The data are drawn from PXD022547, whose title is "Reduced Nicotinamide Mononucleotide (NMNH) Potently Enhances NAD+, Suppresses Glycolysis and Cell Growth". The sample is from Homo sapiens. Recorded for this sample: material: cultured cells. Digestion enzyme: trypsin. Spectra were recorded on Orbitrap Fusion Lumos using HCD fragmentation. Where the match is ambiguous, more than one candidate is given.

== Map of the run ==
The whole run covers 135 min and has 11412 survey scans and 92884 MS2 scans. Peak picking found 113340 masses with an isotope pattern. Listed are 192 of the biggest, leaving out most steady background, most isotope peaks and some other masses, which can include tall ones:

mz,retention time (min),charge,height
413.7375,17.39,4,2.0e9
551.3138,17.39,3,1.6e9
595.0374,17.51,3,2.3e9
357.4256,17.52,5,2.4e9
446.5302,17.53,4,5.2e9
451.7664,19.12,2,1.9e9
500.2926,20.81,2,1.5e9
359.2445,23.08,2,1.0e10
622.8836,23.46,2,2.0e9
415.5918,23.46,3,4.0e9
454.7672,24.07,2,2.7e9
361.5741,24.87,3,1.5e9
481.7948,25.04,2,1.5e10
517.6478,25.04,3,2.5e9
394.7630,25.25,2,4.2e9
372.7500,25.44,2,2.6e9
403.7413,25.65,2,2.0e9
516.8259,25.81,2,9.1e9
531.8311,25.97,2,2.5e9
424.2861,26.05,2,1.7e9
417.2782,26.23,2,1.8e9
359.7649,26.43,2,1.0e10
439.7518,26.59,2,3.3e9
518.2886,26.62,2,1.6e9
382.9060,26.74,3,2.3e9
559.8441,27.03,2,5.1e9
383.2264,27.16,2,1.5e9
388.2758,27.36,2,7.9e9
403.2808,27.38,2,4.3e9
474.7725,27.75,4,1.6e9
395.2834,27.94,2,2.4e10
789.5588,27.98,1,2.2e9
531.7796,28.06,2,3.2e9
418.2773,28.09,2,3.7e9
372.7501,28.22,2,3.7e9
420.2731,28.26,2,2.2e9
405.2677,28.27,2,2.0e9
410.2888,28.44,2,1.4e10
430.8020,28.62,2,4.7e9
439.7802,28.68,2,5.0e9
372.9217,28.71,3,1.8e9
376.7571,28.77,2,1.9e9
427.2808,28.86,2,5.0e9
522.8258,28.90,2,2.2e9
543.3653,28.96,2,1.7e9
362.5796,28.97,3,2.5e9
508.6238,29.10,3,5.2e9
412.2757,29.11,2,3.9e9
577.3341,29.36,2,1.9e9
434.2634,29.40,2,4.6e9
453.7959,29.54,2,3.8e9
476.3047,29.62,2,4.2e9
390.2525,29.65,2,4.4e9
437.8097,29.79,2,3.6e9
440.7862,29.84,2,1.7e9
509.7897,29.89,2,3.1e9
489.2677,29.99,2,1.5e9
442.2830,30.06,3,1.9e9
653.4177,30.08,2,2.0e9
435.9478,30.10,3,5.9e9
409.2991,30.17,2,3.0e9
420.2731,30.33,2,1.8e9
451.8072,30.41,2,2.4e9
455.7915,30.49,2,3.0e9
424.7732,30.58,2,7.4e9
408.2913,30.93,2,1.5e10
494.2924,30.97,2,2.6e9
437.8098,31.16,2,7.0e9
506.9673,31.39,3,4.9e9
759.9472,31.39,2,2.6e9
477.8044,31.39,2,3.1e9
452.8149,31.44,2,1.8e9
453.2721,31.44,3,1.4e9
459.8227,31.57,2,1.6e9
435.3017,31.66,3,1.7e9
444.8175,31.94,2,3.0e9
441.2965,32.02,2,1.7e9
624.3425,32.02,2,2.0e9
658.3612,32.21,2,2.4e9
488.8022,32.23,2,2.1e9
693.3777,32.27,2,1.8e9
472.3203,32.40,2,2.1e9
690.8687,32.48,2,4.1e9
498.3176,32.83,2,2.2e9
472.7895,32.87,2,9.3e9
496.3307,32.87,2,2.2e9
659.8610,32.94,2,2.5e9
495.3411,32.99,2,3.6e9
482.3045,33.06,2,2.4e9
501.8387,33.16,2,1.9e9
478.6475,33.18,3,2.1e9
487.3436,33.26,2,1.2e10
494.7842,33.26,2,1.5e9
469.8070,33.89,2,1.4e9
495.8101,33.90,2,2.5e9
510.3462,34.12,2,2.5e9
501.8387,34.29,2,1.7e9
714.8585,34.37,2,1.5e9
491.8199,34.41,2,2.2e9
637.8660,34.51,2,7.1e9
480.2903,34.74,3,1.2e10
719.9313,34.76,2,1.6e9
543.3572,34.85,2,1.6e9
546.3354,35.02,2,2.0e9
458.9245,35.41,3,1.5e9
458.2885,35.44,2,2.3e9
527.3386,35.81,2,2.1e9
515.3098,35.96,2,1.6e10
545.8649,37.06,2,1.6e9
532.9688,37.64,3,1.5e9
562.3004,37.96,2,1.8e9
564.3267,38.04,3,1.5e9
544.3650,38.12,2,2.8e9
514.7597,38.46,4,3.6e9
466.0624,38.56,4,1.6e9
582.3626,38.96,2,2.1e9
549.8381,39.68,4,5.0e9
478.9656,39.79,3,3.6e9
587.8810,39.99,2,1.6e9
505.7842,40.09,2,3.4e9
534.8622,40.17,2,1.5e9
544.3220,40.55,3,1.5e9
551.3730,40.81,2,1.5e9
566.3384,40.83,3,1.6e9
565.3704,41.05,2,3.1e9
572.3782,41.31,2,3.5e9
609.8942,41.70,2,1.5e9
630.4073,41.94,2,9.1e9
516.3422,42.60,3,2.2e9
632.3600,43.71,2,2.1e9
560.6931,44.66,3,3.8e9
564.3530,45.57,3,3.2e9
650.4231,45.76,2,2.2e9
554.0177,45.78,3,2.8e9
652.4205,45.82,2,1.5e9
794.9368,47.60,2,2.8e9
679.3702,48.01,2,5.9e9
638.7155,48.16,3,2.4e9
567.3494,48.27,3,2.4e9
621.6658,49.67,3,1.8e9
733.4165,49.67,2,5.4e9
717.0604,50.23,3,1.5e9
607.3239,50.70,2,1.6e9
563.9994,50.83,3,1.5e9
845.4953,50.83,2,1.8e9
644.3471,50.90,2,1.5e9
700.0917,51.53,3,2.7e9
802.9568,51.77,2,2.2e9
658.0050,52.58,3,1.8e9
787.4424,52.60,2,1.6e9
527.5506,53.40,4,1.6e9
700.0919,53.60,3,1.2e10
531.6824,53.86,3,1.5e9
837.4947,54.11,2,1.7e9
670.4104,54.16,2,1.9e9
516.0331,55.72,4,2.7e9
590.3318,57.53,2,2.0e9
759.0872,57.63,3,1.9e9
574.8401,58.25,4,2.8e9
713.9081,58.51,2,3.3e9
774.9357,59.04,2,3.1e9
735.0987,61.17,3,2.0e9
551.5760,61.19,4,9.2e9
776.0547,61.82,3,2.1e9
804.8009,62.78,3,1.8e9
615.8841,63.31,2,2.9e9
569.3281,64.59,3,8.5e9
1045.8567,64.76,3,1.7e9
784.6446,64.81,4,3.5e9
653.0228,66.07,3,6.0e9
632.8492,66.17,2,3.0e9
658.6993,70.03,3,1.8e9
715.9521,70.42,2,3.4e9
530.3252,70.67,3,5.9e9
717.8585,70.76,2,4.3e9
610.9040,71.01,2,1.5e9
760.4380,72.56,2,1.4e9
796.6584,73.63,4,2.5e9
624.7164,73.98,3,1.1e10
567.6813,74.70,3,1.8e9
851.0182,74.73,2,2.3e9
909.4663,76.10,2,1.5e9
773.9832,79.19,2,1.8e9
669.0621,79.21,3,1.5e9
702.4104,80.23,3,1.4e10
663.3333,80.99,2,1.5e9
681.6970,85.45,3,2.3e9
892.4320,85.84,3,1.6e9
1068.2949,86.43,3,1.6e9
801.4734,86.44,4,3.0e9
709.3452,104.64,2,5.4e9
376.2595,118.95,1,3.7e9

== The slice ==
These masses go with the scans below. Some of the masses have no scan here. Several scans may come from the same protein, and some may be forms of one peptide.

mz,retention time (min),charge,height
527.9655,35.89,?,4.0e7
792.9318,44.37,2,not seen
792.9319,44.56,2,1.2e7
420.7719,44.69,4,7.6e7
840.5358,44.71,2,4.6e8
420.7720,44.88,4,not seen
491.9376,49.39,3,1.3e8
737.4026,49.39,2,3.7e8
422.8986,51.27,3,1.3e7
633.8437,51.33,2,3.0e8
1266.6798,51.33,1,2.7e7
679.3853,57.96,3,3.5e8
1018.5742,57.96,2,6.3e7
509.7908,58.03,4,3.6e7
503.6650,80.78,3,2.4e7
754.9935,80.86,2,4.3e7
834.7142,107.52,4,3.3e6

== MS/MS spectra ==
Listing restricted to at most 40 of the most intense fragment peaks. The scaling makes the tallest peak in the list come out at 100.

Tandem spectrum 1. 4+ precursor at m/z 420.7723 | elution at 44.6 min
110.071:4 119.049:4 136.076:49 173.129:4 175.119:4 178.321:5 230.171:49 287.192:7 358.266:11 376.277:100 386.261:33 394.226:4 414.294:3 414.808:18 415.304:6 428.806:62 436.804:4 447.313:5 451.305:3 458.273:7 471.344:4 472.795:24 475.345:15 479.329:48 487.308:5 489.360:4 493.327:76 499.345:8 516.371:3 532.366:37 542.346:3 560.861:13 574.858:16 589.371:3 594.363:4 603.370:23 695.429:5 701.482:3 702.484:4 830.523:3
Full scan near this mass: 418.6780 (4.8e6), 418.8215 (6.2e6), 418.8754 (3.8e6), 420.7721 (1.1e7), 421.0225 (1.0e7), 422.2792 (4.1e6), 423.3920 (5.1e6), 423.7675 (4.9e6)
Top hit: (+229.16)-GVLK(+229.16)EYGVK(+229.16), probability 0.99
What each peak is: 376.277: y1, 475.345: y2, 532.366: y3, 695.429: y4, 287.192: b1, 386.261: b2, 499.345: b3, 428.806: b4++, 493.327: b5++, 574.858: b6++, 603.370: b7++, 594.363: b7-H2O++, 358.266: a2, 487.308: K(+229.16)E internal, 136.076: imm(Y), 230.171: cleaved tag

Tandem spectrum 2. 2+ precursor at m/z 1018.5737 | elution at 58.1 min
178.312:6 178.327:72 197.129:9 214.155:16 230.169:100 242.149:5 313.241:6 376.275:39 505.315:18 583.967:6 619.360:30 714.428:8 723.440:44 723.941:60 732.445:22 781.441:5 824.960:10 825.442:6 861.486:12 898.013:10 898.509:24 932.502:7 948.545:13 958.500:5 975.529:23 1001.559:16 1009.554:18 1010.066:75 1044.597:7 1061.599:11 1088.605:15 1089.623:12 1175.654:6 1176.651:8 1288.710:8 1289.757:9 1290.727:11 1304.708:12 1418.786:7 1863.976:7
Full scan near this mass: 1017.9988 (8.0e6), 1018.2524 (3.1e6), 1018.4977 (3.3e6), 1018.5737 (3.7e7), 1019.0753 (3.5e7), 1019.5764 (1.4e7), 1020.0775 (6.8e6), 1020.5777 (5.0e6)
Top hit: QLFSDK(+229.16)LNEINEK(+229.16), probability 0.99
What each peak is: 376.275: y1, 505.315: y2, 619.360: y3, 732.445: y4, 861.486: y5, 975.529: y6, 1088.605: y7, 723.440: y8++, 898.013: y11++, 242.149: b2, 948.545: b6, 1061.599: b7, 1175.654: b8, 1304.708: b9, 714.428: y4-H2O, 958.500: y6-NH3, 1044.597: b7-NH3, 214.155: a2, 1009.554: precursor-H2O++, 1010.066: precursor-NH3++, 230.169: cleaved tag, 723.941: y8++ 13C, 1176.651: b8 13C

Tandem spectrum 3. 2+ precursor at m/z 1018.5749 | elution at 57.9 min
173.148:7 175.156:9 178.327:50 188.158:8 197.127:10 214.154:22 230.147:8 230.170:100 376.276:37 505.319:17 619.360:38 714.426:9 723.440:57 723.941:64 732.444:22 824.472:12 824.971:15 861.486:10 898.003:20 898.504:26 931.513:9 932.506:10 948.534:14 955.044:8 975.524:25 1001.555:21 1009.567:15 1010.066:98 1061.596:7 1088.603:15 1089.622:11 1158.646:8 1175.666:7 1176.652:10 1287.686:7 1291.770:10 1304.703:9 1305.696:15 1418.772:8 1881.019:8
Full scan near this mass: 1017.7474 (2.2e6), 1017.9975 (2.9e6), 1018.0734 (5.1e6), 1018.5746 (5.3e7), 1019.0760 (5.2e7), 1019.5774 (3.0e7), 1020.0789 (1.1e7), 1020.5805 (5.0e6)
Same precursor as scan 2 and at about the same time. Recurring here: scan 2's y1, y2, y3, y4, y5, y6, y8++ and y11++.
Top hit: QLFSDK(+229.16)LNEINEK(+229.16), probability 0.99
What each peak is: 376.276: y1, 505.319: y2, 619.360: y3, 732.444: y4, 861.486: y5, 975.524: y6, 723.440: y8++, 824.472: y10++, 898.003: y11++, 948.534: b6, 1175.666: b8, 1304.703: b9, 931.513: b6-NH3, 1287.686: b9-NH3, 214.154: a2, 1009.567: precursor-H2O++, 1010.066: precursor-NH3++, 230.170: cleaved tag, 723.941: y8++ 13C, 824.971: y10++ 13C, 898.504: y11++ 13C, 1305.696: b9 13C

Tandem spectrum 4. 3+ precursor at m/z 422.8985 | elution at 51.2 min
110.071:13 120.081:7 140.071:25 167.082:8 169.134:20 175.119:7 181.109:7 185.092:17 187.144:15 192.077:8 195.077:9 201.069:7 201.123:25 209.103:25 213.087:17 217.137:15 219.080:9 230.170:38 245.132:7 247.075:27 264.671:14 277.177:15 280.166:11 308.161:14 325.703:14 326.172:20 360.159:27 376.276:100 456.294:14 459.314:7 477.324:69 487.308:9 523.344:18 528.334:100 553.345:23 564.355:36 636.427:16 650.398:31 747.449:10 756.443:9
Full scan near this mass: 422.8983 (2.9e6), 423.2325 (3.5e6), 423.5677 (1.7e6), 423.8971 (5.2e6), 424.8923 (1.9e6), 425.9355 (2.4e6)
Top hit: ETLMDLSTK(+229.16), probability 0.75; else something unlisted, probability 0.25
What each peak is: 376.276: y1, 477.324: y2, 564.355: y3, 459.314: y2-H2O, 213.087: b2-H2O, 326.172: b3-H2O, 360.159: LMD internal, 230.170: cleaved tag

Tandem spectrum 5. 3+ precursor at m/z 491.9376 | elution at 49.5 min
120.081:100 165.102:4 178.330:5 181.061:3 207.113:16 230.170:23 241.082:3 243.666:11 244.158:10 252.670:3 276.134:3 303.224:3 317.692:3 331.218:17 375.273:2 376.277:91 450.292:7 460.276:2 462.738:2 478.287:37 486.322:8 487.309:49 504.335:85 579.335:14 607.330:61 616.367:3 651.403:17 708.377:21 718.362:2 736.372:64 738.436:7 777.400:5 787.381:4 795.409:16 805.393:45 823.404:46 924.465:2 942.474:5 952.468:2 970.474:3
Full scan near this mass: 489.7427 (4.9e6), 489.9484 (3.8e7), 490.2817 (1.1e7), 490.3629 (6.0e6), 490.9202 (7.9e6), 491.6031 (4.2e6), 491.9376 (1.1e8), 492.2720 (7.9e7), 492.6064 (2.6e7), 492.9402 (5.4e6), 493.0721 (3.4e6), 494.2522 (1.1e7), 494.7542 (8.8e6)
Top hit: (+229.16)-TFEESFQK(+229.16), probability 0.99
What each peak is: 376.277: y1, 504.335: y2, 252.670: y2++, 651.403: y3, 738.436: y4, 331.218: b1, 478.287: b2, 607.330: b3, 736.372: b4, 823.404: b5, 970.474: b6, 486.322: y2-H2O, 487.309: y2-NH3, 244.158: y2-NH3++, 317.692: y3-NH3++, 460.276: b2-H2O, 718.362: b4-H2O, 805.393: b5-H2O, 952.468: b6-H2O, 303.224: a1, 450.292: a2, 579.335: a3, 708.377: a4, 795.409: a5, 942.474: a6, 276.134: FQ internal, 120.081: imm(F), 230.170: cleaved tag

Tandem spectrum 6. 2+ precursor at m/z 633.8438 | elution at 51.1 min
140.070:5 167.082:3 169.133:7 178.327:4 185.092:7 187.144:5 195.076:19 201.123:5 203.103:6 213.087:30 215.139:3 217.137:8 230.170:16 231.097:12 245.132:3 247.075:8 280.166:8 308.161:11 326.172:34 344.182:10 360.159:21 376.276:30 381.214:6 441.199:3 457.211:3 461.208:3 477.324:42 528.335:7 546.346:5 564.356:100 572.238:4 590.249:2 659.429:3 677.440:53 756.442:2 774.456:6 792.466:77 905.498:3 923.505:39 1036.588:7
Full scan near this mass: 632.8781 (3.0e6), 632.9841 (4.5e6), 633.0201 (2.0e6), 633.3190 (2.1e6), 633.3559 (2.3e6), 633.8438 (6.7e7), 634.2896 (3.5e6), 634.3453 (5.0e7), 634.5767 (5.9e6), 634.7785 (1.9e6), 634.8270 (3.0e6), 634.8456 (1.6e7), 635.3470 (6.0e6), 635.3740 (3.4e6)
Top hit: ETLMDLSTK(+229.16), probability 0.99
What each peak is: 376.276: y1, 477.324: y2, 564.356: y3, 677.440: y4, 792.466: y5, 923.505: y6, 1036.588: y7, 231.097: b2, 344.182: b3, 590.249: b5, 546.346: y3-H2O, 659.429: y4-H2O, 774.456: y5-H2O, 905.498: y6-H2O, 213.087: b2-H2O, 326.172: b3-H2O, 457.211: b4-H2O, 572.238: b5-H2O, 203.103: a2, 187.144: TL-CO internal, 201.123: LS internal, 215.139: TL internal, 217.137: LM-CO internal, 245.132: LM internal, 247.075: MD internal, 360.159: LMD internal, 461.208: TLMD internal, 230.170: cleaved tag

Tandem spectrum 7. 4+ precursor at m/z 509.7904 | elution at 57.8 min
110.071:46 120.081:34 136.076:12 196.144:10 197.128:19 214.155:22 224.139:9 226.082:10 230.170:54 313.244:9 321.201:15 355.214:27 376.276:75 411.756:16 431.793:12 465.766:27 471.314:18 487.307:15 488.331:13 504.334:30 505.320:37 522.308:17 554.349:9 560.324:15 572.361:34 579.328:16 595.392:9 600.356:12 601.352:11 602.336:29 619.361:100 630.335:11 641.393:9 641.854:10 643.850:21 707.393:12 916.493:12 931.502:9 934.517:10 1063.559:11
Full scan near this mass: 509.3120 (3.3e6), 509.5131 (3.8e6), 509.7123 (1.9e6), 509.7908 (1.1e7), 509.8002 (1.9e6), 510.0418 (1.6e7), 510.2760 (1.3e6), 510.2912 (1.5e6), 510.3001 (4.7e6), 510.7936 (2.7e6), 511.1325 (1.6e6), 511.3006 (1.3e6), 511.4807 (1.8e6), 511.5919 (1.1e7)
The same neutral mass as scan 2, at another charge and at about the same time. Recurring here: scan 2's y1, y2 and y3.
Top hit: QLFSDK(+229.16)LNEINEK(+229.16), probability 0.80; else something unlisted, probability 0.20
What each peak is: 376.276: y1, 505.320: y2, 619.361: y3, 487.307: y2-H2O, 601.352: y3-H2O, 602.336: y3-NH3, 224.139: b2-H2O, 931.502: b6-NH3, 465.766: b6-H2O++, 522.308: b7-H2O++, 579.328: b8-H2O++, 643.850: b9-H2O++, 214.155: a2, 560.324: SDK(+229.16) internal, 707.393: FSDK(+229.16) internal, 120.081: imm(F), 230.170: cleaved tag

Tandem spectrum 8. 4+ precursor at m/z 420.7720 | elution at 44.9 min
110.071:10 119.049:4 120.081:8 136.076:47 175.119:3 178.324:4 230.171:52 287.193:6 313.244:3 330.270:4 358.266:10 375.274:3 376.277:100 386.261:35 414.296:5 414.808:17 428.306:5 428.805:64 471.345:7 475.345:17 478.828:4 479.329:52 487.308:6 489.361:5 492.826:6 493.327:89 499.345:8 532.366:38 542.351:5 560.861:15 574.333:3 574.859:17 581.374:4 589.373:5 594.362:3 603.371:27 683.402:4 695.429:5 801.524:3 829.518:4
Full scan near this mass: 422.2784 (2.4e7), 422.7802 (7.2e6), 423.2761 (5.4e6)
The same precursor as scan 1 and at about the same time. Recurring here: scan 1's b4++, b5++, b6++, b7++, y1, y2, y3 and y4.
Top hit: (+229.16)-GVLK(+229.16)EYGVK(+229.16), probability 0.99
What each peak is: 376.277: y1, 475.345: y2, 532.366: y3, 695.429: y4, 287.193: b1, 386.261: b2, 499.345: b3, 428.805: b4++, 493.327: b5++, 574.859: b6++, 603.371: b7++, 594.362: b7-H2O++, 358.266: a2, 471.345: a3, 487.308: K(+229.16)E internal, 136.076: imm(Y), 230.171: cleaved tag

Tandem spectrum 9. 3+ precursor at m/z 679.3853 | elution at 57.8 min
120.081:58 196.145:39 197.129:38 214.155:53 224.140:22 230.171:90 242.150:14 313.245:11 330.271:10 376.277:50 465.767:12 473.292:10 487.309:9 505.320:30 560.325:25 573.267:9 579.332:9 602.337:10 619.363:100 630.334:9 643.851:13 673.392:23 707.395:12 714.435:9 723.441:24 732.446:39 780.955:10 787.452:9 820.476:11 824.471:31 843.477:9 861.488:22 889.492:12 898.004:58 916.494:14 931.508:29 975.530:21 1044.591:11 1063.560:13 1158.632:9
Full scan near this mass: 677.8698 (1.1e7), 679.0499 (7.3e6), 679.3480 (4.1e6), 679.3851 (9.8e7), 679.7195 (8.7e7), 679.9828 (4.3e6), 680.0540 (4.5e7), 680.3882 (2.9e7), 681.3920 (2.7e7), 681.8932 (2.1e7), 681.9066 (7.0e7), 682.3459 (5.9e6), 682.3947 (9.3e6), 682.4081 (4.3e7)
Same neutral mass as scan 3, in a different charge state and at about the same time. The peaks in common include that scan's y2, y3, y4, y5, y6, y8++, y10++ and y11++.
Top hit: QLFSDK(+229.16)LNEINEK(+229.16), probability 0.99
What each peak is: 376.277: y1, 505.320: y2, 619.363: y3, 732.446: y4, 861.488: y5, 975.530: y6, 723.441: y8++, 780.955: y9++, 824.471: y10++, 898.004: y11++, 242.150: b2, 487.309: y2-H2O, 602.337: y3-NH3, 714.435: y4-H2O, 843.477: y5-H2O, 889.492: y11-NH3++, 224.140: b2-H2O, 573.267: b5-H2O, 931.508: b6-NH3, 465.767: b6-H2O++, 1044.591: b7-NH3, 1158.632: b8-NH3, 579.332: b8-H2O++, 643.851: b9-H2O++, 214.155: a2, 473.292: DK(+229.16) internal, 560.325: SDK(+229.16) internal, 707.395: FSDK(+229.16) internal, 120.081: imm(F), 230.171: cleaved tag

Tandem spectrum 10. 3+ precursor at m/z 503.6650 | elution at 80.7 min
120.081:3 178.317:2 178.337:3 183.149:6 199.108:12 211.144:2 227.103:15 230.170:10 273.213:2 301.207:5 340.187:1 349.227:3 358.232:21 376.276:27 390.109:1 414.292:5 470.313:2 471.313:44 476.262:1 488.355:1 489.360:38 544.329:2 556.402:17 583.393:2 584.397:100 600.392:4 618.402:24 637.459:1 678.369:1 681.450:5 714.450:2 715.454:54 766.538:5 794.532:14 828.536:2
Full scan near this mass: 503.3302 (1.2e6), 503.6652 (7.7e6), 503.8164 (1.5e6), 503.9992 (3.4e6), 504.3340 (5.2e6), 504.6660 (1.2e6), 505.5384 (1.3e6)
Top hit: (+229.16)-ALGIPLPEIK(+229.16), probability 0.99
What each peak is: 376.276: y1, 489.360: y2, 618.402: y3, 715.454: y4, 358.232: y4++, 828.536: y5, 301.207: b1, 414.292: b2, 471.313: b3, 584.397: b4, 681.450: b5, 794.532: b6, 600.392: y3-H2O, 349.227: y4-H2O++, 273.213: a1, 556.402: a4, 766.538: a6, 183.149: IP-CO internal, 199.108: PE-CO internal, 211.144: IP internal, 227.103: PE internal, 340.187: LPE internal, 230.170: cleaved tag

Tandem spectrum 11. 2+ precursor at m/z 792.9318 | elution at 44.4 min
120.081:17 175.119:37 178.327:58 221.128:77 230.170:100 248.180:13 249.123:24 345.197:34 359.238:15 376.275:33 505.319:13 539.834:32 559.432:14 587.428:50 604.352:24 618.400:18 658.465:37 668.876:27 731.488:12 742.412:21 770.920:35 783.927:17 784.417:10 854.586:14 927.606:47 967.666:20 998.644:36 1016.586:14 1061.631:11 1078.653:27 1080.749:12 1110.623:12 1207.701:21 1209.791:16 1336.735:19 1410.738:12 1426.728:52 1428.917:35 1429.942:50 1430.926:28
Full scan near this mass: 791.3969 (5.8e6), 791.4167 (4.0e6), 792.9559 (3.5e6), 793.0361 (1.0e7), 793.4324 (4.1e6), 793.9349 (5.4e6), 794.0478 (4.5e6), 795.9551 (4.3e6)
Top hit: TFEESFQK(+229.16)ALR, probability 0.99
What each peak is: 175.119: y1, 359.238: y3, 1078.653: y7, 539.834: y7++, 1207.701: y8, 604.352: y8++, 1336.735: y9, 668.876: y9++, 742.412: y10++, 249.123: b2, 1410.738: b10, 1061.631: y7-NH3, 221.128: a2, 783.927: precursor-H2O++, 784.417: precursor-NH3++, 120.081: imm(F), 230.170: cleaved tag

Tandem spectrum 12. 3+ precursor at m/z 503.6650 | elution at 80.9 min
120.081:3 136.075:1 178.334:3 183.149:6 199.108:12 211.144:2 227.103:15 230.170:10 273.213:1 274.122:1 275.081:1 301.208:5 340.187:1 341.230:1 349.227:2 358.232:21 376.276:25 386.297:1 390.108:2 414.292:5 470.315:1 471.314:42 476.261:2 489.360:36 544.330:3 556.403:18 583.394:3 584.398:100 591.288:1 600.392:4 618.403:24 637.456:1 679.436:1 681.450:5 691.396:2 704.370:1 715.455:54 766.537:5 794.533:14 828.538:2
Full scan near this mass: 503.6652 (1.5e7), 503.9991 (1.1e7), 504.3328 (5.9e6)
Same precursor as scan 10 and at about the same time. Shared peaks include scan 10's b5, b6, y1, y2, y3, y4, y4++ and y5.
Top hit: (+229.16)-ALGIPLPEIK(+229.16), probability 0.99
What each peak is: 376.276: y1, 489.360: y2, 618.403: y3, 715.455: y4, 358.232: y4++, 828.538: y5, 301.208: b1, 414.292: b2, 471.314: b3, 584.398: b4, 681.450: b5, 794.533: b6, 600.392: y3-H2O, 349.227: y4-H2O++, 273.213: a1, 386.297: a2, 556.403: a4, 766.537: a6, 183.149: IP-CO internal, 199.108: PE-CO internal, 211.144: IP internal, 227.103: PE internal, 340.187: LPE internal, 230.170: cleaved tag

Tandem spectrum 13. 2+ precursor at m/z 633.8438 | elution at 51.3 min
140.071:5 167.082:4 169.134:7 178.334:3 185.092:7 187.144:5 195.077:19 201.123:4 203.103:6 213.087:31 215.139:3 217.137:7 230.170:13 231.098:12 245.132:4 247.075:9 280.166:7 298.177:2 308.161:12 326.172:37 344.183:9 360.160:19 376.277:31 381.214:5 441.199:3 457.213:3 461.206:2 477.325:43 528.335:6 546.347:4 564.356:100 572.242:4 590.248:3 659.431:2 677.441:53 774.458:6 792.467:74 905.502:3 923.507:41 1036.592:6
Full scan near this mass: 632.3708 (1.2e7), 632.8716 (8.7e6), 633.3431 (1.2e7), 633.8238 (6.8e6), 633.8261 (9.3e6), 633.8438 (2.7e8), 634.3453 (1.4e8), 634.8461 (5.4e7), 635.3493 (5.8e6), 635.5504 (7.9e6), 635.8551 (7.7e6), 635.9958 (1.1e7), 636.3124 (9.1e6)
Same precursor as scan 6 and at about the same time. Shared peaks include scan 6's b5, y1, y2, y3, y4, y5, y6 and y7.
Top hit: ETLMDLSTK(+229.16), probability 0.99
What each peak is: 376.277: y1, 477.325: y2, 564.356: y3, 677.441: y4, 792.467: y5, 923.507: y6, 1036.592: y7, 231.098: b2, 344.183: b3, 590.248: b5, 546.347: y3-H2O, 659.431: y4-H2O, 774.458: y5-H2O, 905.502: y6-H2O, 213.087: b2-H2O, 326.172: b3-H2O, 457.213: b4-H2O, 572.242: b5-H2O, 203.103: a2, 187.144: TL-CO internal, 201.123: LS internal, 215.139: TL internal, 217.137: LM-CO internal, 245.132: LM internal, 247.075: MD internal, 360.160: LMD internal, 461.206: TLMD internal, 230.170: cleaved tag

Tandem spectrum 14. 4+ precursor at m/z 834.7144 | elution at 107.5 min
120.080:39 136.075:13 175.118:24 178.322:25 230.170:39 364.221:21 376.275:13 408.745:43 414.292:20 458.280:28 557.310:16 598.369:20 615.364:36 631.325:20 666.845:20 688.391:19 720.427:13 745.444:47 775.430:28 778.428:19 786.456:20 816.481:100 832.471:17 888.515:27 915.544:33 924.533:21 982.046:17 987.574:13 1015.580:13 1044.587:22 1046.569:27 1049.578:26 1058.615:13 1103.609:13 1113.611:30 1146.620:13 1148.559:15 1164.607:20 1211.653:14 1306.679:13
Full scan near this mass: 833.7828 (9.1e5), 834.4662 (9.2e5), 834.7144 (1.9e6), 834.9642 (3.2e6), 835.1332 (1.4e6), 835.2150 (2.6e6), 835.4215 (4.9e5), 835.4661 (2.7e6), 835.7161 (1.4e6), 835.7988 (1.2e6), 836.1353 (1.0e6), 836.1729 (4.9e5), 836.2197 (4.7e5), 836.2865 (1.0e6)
Top hit: (+229.16)-IAPSFAVESIEDALK(+229.16)AADTIGYPVMIR, probability 0.99
What each peak is: 175.118: y1, 615.364: y5, 778.428: y6, 1049.578: y9, 1164.607: y10, 1306.679: y12, 832.471: y13++, 924.533: y15++, 982.046: y16++, 1046.569: y17++, 1146.620: y19++, 414.292: b2, 598.369: b4, 745.444: b5, 816.481: b6, 915.544: b7, 1044.587: b8, 1015.580: b15++, 1113.611: b9-H2O, 120.080: imm(F), 136.075: imm(Y), 230.170: cleaved tag

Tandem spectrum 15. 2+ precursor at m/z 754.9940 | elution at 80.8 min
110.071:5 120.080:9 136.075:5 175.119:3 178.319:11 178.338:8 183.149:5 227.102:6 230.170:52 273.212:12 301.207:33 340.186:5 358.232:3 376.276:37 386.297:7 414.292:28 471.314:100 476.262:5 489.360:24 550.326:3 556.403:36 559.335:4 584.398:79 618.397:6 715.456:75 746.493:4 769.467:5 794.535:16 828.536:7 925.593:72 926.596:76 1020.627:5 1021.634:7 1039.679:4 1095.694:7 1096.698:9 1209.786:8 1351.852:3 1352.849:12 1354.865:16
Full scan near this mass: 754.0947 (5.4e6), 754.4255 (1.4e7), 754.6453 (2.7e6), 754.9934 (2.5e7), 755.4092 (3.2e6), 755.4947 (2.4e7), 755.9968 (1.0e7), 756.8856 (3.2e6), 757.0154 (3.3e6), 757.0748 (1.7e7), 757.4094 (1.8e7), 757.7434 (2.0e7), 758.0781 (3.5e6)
The same neutral mass as scan 10, in a different charge state and at about the same time. Shared peaks include that scan's b3, b4, b6, y1, y2, y3, y4 and y5.
Top hit: (+229.16)-ALGIPLPEIK(+229.16), probability 0.99
What each peak is: 376.276: y1, 489.360: y2, 618.397: y3, 715.456: y4, 828.536: y5, 925.593: y6, 1095.694: y8, 301.207: b1, 414.292: b2, 471.314: b3, 584.398: b4, 794.535: b6, 1020.627: b8, 273.212: a1, 386.297: a2, 556.403: a4, 227.102: PE internal, 340.186: LPE internal, 550.326: PLPEI internal, 230.170: cleaved tag, 926.596: y6 13C, 1096.698: y8 13C

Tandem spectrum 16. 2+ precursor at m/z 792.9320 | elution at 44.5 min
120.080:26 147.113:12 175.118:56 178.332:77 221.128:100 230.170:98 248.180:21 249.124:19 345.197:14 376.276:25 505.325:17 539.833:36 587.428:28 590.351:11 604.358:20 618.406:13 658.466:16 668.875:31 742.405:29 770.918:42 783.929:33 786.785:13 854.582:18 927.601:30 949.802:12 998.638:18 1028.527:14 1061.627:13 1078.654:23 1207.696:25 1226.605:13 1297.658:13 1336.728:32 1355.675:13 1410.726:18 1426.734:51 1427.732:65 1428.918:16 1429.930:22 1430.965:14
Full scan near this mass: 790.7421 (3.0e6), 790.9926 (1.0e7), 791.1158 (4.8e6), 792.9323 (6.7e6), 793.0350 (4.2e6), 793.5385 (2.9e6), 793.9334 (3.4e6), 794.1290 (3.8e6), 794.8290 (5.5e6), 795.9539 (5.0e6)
The same precursor as scan 11 and at about the same time. Recurring here: that scan's y1, y7, y7++, y8, y8++, y9, y9++ and y10++.
Top hit: TFEESFQK(+229.16)ALR, probability 0.99
What each peak is: 175.118: y1, 1078.654: y7, 539.833: y7++, 1207.696: y8, 604.358: y8++, 1336.728: y9, 668.875: y9++, 742.405: y10++, 249.124: b2, 1226.605: b8, 1297.658: b9, 1410.726: b10, 1061.627: y7-NH3, 221.128: a2, 783.929: precursor-H2O++, 120.080: imm(F), 230.170: cleaved tag

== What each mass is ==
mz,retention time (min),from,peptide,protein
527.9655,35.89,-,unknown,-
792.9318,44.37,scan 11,TFEESFQK(+229.16)ALR,CPS1
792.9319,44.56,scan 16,TFEESFQK(+229.16)ALR,CPS1
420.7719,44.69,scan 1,(+229.16)-GVLK(+229.16)EYGVK(+229.16),CPS1
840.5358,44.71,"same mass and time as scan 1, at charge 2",(+229.16)-GVLK(+229.16)EYGVK(+229.16),CPS1
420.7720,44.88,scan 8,(+229.16)-GVLK(+229.16)EYGVK(+229.16),CPS1
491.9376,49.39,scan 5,(+229.16)-TFEESFQK(+229.16),CPS1
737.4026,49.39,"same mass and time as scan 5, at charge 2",(+229.16)-TFEESFQK(+229.16),CPS1
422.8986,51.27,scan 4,ETLMDLSTK(+229.16) (uncertain),"CPS1, if the peptide is right"
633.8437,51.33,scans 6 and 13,ETLMDLSTK(+229.16),CPS1
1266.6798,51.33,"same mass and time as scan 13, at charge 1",ETLMDLSTK(+229.16),CPS1
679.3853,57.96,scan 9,QLFSDK(+229.16)LNEINEK(+229.16),CPS1
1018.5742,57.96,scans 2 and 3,QLFSDK(+229.16)LNEINEK(+229.16),CPS1
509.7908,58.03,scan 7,QLFSDK(+229.16)LNEINEK(+229.16) (uncertain),"CPS1, if the peptide is right"
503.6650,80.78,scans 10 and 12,(+229.16)-ALGIPLPEIK(+229.16),CPS1
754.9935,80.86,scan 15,(+229.16)-ALGIPLPEIK(+229.16),CPS1
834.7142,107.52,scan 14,(+229.16)-IAPSFAVESIEDALK(+229.16)AADTIGYPVMIR,CPS1

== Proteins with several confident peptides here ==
- Scans 1, 2, 3, 5, 6, 8, 9, 10, 11, 12, 13, 14, 15 and 16: 7 peptides of Carbamoyl-phosphate synthase [ammonia], mitochondrial (CPS1, P31327). These scans cover residues 524-532, 548-587, 604-612, 742-751 and 804-814 of its 1500 residues. Scans 4 and 7 may belong here too.